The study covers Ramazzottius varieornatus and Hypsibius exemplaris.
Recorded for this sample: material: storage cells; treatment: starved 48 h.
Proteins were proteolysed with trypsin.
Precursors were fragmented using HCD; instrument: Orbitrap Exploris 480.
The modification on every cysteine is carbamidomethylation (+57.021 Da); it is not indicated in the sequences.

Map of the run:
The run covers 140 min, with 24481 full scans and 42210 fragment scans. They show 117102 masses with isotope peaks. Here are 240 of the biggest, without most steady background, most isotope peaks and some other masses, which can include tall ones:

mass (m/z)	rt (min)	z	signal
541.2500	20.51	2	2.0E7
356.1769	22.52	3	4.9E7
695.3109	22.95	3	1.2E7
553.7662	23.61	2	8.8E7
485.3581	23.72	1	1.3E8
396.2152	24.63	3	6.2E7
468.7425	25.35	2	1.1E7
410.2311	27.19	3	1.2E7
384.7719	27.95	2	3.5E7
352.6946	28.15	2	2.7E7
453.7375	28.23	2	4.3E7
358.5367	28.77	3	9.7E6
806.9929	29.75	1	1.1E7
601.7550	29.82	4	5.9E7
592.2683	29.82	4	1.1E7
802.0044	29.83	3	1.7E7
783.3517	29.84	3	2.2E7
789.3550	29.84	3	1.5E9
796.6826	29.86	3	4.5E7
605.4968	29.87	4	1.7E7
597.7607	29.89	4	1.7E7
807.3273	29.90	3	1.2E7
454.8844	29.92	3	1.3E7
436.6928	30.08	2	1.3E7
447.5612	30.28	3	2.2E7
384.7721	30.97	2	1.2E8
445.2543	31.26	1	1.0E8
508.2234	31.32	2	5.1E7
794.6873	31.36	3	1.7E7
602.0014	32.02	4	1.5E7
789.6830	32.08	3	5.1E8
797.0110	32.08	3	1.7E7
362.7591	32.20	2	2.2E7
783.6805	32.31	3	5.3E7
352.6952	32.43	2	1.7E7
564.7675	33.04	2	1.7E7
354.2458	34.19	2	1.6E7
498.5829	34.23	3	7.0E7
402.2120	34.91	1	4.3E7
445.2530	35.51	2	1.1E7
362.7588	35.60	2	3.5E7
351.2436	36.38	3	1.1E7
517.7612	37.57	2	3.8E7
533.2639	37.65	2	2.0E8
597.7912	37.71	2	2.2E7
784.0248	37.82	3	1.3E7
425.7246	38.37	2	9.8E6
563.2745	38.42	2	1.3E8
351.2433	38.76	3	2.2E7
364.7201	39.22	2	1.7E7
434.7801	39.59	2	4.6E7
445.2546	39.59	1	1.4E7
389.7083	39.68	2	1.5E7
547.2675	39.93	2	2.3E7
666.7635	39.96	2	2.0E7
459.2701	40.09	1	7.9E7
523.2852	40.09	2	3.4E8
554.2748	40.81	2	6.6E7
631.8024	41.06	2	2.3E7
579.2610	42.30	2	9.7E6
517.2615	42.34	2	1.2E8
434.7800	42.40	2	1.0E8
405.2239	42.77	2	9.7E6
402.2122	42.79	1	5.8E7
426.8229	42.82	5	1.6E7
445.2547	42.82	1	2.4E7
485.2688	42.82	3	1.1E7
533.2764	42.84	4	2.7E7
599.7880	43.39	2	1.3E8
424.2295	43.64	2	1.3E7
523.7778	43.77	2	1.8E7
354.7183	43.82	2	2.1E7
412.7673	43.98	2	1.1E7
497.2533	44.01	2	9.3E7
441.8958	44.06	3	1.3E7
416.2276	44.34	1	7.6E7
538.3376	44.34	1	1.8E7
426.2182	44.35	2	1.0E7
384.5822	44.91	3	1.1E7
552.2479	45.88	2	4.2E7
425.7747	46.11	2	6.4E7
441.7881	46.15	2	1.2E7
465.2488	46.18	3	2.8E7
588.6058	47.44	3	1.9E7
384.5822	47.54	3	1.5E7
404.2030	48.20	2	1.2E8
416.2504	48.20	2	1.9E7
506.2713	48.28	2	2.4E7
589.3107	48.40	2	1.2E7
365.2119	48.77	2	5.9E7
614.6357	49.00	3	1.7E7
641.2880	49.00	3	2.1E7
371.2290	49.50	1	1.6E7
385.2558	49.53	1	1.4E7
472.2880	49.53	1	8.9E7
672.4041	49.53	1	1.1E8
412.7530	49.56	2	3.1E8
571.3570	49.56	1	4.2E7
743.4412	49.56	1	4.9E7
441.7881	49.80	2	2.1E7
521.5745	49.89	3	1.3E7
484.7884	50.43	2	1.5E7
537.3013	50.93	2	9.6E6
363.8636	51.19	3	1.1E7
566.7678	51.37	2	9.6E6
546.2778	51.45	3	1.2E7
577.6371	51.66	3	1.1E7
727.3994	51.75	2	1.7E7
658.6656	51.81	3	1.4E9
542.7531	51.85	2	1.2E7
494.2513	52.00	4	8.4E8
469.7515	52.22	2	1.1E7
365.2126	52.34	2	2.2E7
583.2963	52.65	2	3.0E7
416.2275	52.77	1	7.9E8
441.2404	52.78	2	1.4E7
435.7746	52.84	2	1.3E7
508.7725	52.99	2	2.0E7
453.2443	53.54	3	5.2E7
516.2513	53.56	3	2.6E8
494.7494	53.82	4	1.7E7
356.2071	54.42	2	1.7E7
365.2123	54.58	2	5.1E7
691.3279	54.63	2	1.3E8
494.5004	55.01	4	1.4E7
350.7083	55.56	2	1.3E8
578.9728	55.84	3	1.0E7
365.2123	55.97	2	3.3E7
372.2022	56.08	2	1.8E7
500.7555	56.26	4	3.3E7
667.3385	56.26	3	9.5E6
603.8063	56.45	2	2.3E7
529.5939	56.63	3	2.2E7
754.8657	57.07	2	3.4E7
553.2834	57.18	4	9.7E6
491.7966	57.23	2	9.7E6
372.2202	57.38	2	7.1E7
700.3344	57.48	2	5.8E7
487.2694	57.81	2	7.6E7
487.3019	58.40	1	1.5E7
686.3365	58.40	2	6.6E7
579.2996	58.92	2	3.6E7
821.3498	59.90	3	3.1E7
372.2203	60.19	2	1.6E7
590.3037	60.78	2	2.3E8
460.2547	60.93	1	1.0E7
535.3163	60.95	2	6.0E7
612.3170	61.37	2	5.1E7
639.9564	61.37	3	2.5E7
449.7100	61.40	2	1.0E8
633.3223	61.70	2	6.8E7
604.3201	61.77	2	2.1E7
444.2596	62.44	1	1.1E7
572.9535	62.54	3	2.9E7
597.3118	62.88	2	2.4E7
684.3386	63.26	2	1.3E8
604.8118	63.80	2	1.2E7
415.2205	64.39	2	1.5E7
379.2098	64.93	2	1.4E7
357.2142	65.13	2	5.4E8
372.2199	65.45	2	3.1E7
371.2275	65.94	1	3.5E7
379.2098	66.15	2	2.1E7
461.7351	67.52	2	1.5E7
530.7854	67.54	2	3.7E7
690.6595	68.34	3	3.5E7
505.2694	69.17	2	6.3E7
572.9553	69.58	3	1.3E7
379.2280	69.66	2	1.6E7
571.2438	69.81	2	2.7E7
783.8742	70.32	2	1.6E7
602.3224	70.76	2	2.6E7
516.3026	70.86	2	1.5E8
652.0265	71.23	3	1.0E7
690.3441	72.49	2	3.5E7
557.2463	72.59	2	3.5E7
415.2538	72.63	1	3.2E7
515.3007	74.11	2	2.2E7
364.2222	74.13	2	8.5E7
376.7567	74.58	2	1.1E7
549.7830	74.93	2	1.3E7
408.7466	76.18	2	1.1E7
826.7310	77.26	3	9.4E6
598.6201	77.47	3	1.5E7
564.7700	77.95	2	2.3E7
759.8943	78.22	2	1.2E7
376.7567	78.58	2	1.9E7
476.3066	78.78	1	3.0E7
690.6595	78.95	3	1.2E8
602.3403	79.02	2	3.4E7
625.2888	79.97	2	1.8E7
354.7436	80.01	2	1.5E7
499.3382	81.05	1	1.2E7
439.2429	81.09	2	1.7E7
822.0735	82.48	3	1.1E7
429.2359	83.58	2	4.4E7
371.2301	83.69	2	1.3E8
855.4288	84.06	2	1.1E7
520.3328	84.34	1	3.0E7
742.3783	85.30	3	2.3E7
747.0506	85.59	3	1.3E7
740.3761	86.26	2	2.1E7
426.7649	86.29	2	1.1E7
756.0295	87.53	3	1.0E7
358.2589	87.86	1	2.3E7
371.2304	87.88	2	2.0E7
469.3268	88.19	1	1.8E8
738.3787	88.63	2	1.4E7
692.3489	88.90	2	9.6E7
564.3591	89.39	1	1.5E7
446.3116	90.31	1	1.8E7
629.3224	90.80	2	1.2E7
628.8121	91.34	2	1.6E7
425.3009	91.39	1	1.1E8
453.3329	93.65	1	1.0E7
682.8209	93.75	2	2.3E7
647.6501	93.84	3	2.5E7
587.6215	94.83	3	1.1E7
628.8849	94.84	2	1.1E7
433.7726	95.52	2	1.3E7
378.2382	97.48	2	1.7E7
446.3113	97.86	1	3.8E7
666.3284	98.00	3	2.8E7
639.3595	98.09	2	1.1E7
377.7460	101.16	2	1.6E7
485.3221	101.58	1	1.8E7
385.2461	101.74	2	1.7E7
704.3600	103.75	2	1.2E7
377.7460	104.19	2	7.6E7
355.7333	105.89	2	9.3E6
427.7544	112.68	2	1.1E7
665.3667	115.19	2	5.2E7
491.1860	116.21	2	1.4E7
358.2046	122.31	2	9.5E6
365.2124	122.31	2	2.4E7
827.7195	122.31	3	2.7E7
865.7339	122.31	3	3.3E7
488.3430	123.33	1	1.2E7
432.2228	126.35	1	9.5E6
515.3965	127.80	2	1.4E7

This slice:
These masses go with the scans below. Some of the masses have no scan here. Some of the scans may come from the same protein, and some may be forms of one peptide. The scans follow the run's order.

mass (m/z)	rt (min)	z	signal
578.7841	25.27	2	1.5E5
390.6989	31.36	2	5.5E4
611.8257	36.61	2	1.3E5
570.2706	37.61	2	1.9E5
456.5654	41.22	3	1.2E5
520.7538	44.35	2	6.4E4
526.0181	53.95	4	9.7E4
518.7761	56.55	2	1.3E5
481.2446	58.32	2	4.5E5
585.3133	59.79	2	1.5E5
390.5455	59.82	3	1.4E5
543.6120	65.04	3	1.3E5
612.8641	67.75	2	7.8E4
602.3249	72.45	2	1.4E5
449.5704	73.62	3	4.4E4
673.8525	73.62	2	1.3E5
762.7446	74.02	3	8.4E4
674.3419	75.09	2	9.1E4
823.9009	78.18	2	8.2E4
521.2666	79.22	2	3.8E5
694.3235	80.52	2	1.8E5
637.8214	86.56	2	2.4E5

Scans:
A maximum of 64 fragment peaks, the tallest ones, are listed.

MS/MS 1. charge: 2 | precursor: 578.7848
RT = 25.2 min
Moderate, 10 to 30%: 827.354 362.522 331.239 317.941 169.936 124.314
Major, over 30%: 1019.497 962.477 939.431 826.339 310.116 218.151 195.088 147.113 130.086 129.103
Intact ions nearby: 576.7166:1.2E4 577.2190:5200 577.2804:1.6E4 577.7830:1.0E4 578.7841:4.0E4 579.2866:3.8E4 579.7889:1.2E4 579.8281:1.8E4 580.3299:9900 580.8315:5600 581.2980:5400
Putative peptide: HGDLSNSDLAK - 99%
Fragment assignments: y1-H2O 129.103 | y1-NH3 130.086 | y1 147.113 | b2 195.088 | y2 218.151 | b3 310.116 | y3 331.239 | b8 826.339 | b9 939.431 | y9 962.477 | y10 1019.497

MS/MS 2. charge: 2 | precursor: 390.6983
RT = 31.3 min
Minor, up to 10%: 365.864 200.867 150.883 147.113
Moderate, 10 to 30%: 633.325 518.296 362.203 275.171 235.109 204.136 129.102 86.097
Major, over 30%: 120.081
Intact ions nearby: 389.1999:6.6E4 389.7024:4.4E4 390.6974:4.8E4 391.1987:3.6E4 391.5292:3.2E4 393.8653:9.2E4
Putative peptide: FDGVSAGK - 99%
Fragment assignments: imm(F) 120.081 | y1-H2O 129.102 | y1 147.113 | y2 204.136 | a2 235.109 | y3 275.171 | y4 362.203 | y6 518.296 | y7 633.325

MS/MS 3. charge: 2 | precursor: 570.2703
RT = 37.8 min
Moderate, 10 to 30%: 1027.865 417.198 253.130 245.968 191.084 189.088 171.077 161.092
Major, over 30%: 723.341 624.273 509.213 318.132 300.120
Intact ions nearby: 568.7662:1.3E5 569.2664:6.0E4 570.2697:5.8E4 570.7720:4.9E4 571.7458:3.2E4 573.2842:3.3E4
Putative peptide: TSEVVGADGAHP - 90%
Fragment assignments: a2 161.092 | b2-H2O 171.077 | b2 189.088 | y2 253.130 | b3-H2O 300.120 | b3 318.132 | b4 417.198 | y7 624.273 | y8 723.341

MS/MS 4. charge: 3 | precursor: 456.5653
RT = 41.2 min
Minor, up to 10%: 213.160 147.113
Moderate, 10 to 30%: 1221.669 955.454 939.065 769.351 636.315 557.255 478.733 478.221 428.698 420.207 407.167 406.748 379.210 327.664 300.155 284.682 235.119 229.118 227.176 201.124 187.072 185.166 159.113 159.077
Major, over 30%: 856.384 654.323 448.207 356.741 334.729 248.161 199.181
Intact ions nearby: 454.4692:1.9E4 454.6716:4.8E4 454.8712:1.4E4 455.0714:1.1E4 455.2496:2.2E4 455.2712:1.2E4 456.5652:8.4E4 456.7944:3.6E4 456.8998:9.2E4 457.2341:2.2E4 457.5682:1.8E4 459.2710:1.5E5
Putative peptide: ADLIVSDPHGDTK - 99%
Fragment assignments: y1 147.113 | a2 159.077 | IV-CO internal 185.166 | b2 187.072 | LI-CO internal 199.181 | DL-CO internal 201.124 | IV internal 213.160 | LI internal 227.176 | DL internal 229.118 | PH internal 235.119 | y2 248.161 | b3 300.155 | y6++ 327.664 | DPHG internal 407.167 | y4 420.207 | y8++ 428.698 | y9++ 478.221 | y6-H2O 636.315 | y6 654.323 | y7 769.351 | y8 856.384 | y9 955.454

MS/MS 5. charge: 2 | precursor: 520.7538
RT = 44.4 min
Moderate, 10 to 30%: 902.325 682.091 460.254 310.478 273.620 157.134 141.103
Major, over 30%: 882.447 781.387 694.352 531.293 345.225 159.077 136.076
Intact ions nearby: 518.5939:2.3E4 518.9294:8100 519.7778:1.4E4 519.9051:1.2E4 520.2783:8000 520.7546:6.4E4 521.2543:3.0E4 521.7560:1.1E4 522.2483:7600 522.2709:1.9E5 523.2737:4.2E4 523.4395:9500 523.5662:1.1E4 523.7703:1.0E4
Putative peptide: TGTSYADIGR - 99%
Fragment assignments: imm(Y) 136.076 | b2 159.077 | y3 345.225 | y4 460.254 | y5 531.293 | y6 694.352 | y7 781.387 | y8 882.447

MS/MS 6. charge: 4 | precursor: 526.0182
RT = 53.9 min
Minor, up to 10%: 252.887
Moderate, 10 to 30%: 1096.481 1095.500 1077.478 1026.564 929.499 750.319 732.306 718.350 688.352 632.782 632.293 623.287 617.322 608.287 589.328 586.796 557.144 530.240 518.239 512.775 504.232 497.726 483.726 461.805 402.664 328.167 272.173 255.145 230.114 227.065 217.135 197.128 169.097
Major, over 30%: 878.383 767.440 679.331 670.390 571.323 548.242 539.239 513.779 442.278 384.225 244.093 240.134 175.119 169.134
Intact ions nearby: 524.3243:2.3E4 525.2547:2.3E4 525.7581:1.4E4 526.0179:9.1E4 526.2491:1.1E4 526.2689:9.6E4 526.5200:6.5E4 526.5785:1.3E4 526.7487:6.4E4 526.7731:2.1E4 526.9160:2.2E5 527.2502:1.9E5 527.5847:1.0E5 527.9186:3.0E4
Putative peptide: ESTHHSAPFTPAAPVEAVPR - 99%
Fragment assignments: AP internal 169.097 | PV-CO internal 169.134 | y1 175.119 | PV internal 197.128 | PAA internal 240.134 | y2-NH3 255.145 | y2 272.173 | y7++ 384.225 | y4 442.278 | b9++ 497.726 | b10-H2O++ 539.239 | b10++ 548.242 | y5 571.323 | b12-H2O++ 623.287 | b12++ 632.293 | y6 670.390 | b7-H2O 732.306 | b7 750.319 | y7 767.440 | b10-H2O 1077.478 | b10 1095.500

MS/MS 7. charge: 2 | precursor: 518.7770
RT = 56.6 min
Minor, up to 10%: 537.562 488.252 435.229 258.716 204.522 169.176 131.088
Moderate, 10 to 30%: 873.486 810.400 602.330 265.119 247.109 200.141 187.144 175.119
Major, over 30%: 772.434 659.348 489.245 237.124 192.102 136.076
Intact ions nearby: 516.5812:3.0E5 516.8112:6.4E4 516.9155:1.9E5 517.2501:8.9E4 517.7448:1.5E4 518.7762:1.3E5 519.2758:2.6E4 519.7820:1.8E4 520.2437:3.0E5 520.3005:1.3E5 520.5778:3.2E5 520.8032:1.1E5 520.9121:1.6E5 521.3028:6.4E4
Putative peptide: YTIGLGQER - 99%
Fragment assignments: imm(Y) 136.076 | y1 175.119 | a2 237.124 | b2-H2O 247.109 | b2 265.119 | b4 435.229 | y4 489.245 | y5 602.330 | y6 659.348 | y7 772.434 | y8 873.486

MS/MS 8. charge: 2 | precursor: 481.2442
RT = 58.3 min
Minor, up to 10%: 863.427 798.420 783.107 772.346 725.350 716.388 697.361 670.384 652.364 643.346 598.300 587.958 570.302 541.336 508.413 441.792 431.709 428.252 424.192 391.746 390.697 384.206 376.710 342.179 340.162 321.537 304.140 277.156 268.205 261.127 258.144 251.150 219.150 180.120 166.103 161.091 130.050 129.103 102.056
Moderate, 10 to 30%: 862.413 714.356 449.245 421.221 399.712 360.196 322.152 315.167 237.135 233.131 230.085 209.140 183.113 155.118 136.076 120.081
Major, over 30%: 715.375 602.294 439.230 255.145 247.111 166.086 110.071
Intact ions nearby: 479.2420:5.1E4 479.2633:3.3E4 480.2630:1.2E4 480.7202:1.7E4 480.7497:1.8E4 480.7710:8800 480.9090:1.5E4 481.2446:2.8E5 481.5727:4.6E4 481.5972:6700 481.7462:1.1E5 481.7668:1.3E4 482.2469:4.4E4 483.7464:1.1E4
Putative peptide: VM[+15.9949]LYPSHV - 99%
Fragment assignments: imm(H) 110.071 | imm(Y) 136.076 | b2-CH4SO 183.113 | M[+15.9949]L-CO internal 233.131 | y2-H2O 237.135 | b2 247.111 | y2 255.145 | M[+15.9949]L internal 261.127 | LY internal 277.156 | PSH-H2O internal 304.140 | PSH internal 322.152 | y3 342.179 | b3 360.196 | y7-CH4SO++ 399.712 | y4-H2O 421.221 | M[+15.9949]LY internal 424.192 | y7++ 431.709 | y4 439.230 | parent-CH4SO++ 449.245 | y5 602.294 | b6-CH4SO 643.346 | y6-H2O 697.361 | y6 715.375 | y7-CH4SO 798.420 | y7 862.413

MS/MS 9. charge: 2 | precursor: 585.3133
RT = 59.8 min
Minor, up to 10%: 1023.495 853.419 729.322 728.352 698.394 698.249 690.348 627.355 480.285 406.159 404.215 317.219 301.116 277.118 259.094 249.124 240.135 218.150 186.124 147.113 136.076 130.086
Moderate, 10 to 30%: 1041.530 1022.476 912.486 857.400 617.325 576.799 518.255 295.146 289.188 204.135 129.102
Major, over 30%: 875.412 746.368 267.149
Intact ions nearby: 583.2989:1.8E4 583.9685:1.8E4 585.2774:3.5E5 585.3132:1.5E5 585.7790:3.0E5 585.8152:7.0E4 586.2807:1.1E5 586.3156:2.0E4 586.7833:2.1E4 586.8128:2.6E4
Putative peptide: KEDVAFYLGK - 99%
Fragment assignments: y1-H2O 129.102 | y1-NH3 130.086 | imm(Y) 136.076 | y1 147.113 | y2-H2O 186.124 | y2 204.135 | b2-H2O 240.135 | y3 317.219 | y4 480.285 | parent-NH3++ 576.799 | y5 627.355 | b6 690.348 | y6 698.394 | b7 853.419 | y8 912.486 | y9 1041.530

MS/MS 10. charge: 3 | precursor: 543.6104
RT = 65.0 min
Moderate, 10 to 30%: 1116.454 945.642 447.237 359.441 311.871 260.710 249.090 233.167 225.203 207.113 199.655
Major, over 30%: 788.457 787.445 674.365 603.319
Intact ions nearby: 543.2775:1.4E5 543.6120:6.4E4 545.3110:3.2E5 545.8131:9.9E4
Putative peptide: M[+15.9949]TTVQTYIAGVHYK at M+1 - 90%
Fragment assignments: b2 249.090 | y3 447.237 | y5 603.319 | y6 674.365 | y7 787.445

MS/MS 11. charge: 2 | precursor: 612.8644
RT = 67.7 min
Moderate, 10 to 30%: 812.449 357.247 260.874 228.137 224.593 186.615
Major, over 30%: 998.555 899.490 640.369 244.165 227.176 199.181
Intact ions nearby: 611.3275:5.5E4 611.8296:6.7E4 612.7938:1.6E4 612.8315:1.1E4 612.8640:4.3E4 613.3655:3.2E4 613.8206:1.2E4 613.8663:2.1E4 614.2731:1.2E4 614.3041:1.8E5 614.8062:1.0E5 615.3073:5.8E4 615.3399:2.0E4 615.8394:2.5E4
Putative peptide: ILVSATPGELPK - 99%
Fragment assignments: a2 199.181 | b2 227.176 | y2 244.165 | y3 357.247 | y6 640.369 | y8 812.449 | y9 899.490 | y10 998.555

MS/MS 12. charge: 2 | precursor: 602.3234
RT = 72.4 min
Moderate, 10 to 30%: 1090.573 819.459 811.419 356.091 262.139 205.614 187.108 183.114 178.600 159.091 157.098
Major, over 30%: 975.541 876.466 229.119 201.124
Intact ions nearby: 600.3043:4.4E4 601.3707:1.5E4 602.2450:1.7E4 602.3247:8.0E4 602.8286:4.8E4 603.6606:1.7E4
Putative peptide: LDVGTETLIDK - 90%
Fragment assignments: VG internal 157.098 | a2 201.124 | b2 229.119 | y2 262.139 | b8-H2O 811.419 | y7 819.459 | y8 876.466 | y9 975.541 | y10 1090.573

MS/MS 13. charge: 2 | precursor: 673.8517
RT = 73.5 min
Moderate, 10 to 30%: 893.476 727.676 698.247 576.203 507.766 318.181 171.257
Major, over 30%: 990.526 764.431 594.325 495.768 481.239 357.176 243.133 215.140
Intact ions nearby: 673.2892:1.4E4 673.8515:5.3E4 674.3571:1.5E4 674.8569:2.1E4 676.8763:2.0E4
Putative peptide: LENPEGILYNGK - 99%
Fragment assignments: a2 215.140 | b2 243.133 | y3 318.181 | b3 357.176 | y4 481.239 | y9++ 495.768 | y5 594.325 | y7 764.431 | y8 893.476 | y9 990.526

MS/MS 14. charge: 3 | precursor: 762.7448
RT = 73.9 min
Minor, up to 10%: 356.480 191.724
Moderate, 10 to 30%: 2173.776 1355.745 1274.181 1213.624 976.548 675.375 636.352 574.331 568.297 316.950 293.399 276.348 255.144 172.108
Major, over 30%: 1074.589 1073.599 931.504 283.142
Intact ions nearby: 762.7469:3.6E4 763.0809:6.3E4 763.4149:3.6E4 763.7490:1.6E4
Putative peptide: GVIHIDQPAPGQPSTITGQLTR - 60%; else anything else - 40%
Fragment assignments: PGQ internal 283.142 | y5 574.331 | y6 675.375 | b9 931.504 | y9 976.548 | y10 1073.599 | b12 1213.624 | y13 1355.745

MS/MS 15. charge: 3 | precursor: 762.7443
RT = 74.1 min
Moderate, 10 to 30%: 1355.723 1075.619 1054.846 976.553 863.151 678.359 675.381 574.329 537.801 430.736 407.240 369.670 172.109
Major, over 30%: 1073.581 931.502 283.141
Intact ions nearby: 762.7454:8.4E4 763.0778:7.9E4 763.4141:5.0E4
Putative peptide: GVIHIDQPAPGQPSTITGQLTR - 90%
Fragment assignments: PGQ internal 283.141 | b4 407.240 | b8++ 430.736 | y5 574.329 | y6 675.381 | y13++ 678.359 | b9 931.502 | y9 976.553 | y10 1073.581 | y13 1355.723

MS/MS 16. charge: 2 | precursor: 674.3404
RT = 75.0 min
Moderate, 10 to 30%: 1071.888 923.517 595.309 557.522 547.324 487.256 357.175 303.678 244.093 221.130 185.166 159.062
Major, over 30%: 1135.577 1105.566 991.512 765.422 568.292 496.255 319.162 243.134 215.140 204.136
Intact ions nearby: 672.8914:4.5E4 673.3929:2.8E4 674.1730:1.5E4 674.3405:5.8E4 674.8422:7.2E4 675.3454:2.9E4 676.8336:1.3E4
Against scan 13, this peptide measures about 0.98 Da heavier. Recurring here: that scan's b2 and b3. Moved by the same mass, divided by the ion's charge: scan 13's y3 to 319.162, y5 to 595.309, y7 to 765.422, y9 to 991.512, y9++ to 496.255.
Putative peptide: LENPEGILYN[+0.9840]GK - 90%
Fragment assignments: y2 204.136 | a2 215.140 | b2 243.134 | EN internal 244.093 | y3 319.162 | b3 357.175 | y9-H2O++ 487.256 | y9++ 496.255 | y5 595.309 | y7 765.422 | y9 991.512 | y10 1105.566

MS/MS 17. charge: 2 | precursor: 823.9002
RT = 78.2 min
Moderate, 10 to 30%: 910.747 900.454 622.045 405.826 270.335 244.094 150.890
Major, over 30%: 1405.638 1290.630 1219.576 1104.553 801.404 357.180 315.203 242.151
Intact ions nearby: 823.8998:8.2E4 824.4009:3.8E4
Putative peptide: IQDADGFVLDEEPAK - 99%
Fragment assignments: b2 242.151 | QD internal 244.094 | y3 315.203 | b3 357.180 | y7 801.404 | y8 900.454 | y10 1104.553 | y11 1219.576 | y12 1290.630 | y13 1405.638

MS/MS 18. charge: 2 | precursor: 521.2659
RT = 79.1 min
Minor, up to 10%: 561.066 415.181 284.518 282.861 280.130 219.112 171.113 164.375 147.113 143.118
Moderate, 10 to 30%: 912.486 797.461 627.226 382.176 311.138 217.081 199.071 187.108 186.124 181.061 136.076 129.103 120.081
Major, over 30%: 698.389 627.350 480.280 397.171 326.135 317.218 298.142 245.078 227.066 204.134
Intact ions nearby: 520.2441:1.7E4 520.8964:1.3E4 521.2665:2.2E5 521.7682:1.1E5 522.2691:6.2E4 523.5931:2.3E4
Against scan 9, this peptide measures about 128.09 Da lighter. Recurring here: scan 9's y1, y2, y3, y4, y5, y6 and y8.
Putative peptide: EDVAFYLGK - 99%
Fragment assignments: imm(F) 120.081 | y1-H2O 129.103 | imm(Y) 136.076 | VA-CO internal 143.118 | y1 147.113 | VA internal 171.113 | y2-H2O 186.124 | y2-NH3 187.108 | y2 204.134 | a2 217.081 | AF internal 219.112 | b2-H2O 227.066 | b2 245.078 | FY internal 311.138 | y3 317.218 | b3-H2O 326.135 | AFY internal 382.176 | b4-H2O 397.171 | b4 415.181 | y4 480.280 | y5 627.350 | y6 698.389 | y7 797.461 | y8 912.486

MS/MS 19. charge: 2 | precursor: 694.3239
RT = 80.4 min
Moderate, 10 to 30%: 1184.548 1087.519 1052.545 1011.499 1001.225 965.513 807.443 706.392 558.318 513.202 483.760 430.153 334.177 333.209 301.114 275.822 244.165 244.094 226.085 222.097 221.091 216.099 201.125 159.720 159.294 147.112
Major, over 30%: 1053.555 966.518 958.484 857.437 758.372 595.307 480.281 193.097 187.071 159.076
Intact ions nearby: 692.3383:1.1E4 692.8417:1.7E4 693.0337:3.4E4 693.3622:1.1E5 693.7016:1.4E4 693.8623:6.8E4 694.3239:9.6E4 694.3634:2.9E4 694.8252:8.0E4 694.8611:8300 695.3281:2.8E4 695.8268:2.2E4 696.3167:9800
Putative peptide: DANETVYDFSVK - 99%
Fragment assignments: y1 147.112 | a2 159.076 | b2 187.071 | TV internal 201.125 | NE-CO internal 216.099 | NE internal 244.094 | b3 301.114 | y3 333.209 | FSV internal 334.177 | b4 430.153 | y4 480.281 | b5-H2O 513.202 | y5 595.307 | y6 758.372 | y7 857.437 | y8 958.484 | y9 1087.519 | y10-NH3 1184.548

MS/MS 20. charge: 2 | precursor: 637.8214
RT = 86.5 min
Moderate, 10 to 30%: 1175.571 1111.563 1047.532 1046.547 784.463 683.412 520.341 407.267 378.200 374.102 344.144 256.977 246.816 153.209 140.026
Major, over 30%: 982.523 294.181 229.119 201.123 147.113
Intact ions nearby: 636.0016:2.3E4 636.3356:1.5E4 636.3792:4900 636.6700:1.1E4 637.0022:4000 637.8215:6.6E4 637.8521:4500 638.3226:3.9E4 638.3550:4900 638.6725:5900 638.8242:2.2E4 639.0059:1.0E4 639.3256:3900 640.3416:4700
Putative peptide: VEDM[+15.9949]TYLIFK - 99%
Fragment assignments: y1 147.113 | a2 201.123 | b2 229.119 | y2 294.181 | b3 344.144 | TYL internal 378.200 | y3 407.267 | y4 520.341 | y5 683.412 | y6 784.463 | y8-CH4SO 982.523 | y9-CH4SO 1111.563 | y9 1175.571

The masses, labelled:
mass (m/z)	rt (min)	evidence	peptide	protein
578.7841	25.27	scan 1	HGDLSNSDLAK	Uncharacterized protein (A0A9X6NAV9)
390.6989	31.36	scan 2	FDGVSAGK	Hydroxymethylglutaryl-CoA synthase (A0A1W0W885)
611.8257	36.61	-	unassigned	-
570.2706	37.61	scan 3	TSEVVGADGAHP	Uncharacterized protein (A0A1W0WFQ2)
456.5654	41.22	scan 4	ADLIVSDPHGDTK	Protein NDRG3 (A0A9X6NDY5)
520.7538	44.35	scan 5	TGTSYADIGR	Hydroxymethylglutaryl-CoA synthase (A0A1W0W885)
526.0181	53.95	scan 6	ESTHHSAPFTPAAPVEAVPR	Hydroxymethylglutaryl-CoA synthase (A0A1W0W885)
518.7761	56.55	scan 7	YTIGLGQER	Hydroxymethylglutaryl-CoA synthase (A0A1W0W885)
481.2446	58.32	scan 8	VM[+15.9949]LYPSHV	Large ribosomal subunit protein eL33 (A0A1W0WBH4)
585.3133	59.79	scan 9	KEDVAFYLGK	Large ribosomal subunit protein eL33 (A0A1W0WBH4)
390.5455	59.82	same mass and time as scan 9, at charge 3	KEDVAFYLGK	Large ribosomal subunit protein eL33 (A0A1W0WBH4)
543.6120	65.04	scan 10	M[+15.9949]TTVQTYIAGVHYK at M+1	Calcium-transporting ATPase (A0A1W0X6H8)
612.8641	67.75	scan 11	ILVSATPGELPK	Calcium-transporting ATPase (A0A1W0X6H8)
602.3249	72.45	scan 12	LDVGTETLIDK	Hydroxymethylglutaryl-CoA synthase (A0A1W0W885)
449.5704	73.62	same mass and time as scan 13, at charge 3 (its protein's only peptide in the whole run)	LENPEGILYNGK	Secreted protein (A0A1W0WP03) (rests on one peptide)
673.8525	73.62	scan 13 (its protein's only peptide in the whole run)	LENPEGILYNGK	Secreted protein (A0A1W0WP03) (rests on one peptide)
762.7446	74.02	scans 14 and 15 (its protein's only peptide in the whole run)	GVIHIDQPAPGQPSTITGQLTR	Superoxide dismutase (Cu-Zn) (A0A1W0X7G3) (rests on one peptide)
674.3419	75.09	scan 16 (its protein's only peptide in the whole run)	LENPEGILYN[+0.9840]GK	Secreted protein (A0A1W0WP03) (rests on one peptide)
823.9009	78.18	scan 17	IQDADGFVLDEEPAK	Protein NDRG3 (A0A9X6NDY5)
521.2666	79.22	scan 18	EDVAFYLGK	Large ribosomal subunit protein eL33 (A0A1W0WBH4)
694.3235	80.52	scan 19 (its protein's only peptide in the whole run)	DANETVYDFSVK	Uncharacterized protein (A0A1W0X333) (rests on one peptide)
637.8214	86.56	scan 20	VEDM[+15.9949]TYLIFK	Uncharacterized protein (A0A9X6NAV9)

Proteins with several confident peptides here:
- Scans 1 and 20: 2 peptides of Uncharacterized protein (BV898_14744, A0A9X6NAV9). These scans cover residues 119-129 and 275-284 of its 289 residues.
- Scans 2, 5, 6, 7 and 12: 5 peptides of Hydroxymethylglutaryl-CoA synthase (BV898_14294, A0A1W0W885). These scans cover residues 57-73, 98-118 and 444-463 of its 485 residues.
- Scans 4 and 17: 2 peptides of Protein NDRG3 (BV898_15405, A0A9X6NDY5). These scans cover residues 13-25 and 314-328 of its 358 residues.
- Scans 8, 9 and 18: 3 peptides of Large ribosomal subunit protein eL33 (BV898_13210, A0A1W0WBH4). These scans cover residues 54-63 and 122-129 of its 129 residues.
- Scans 10 and 11: 2 peptides of Calcium-transporting ATPase (BV898_02890, A0A1W0X6H8). These scans cover residues 467-480 and 510-521 of its 1221 residues.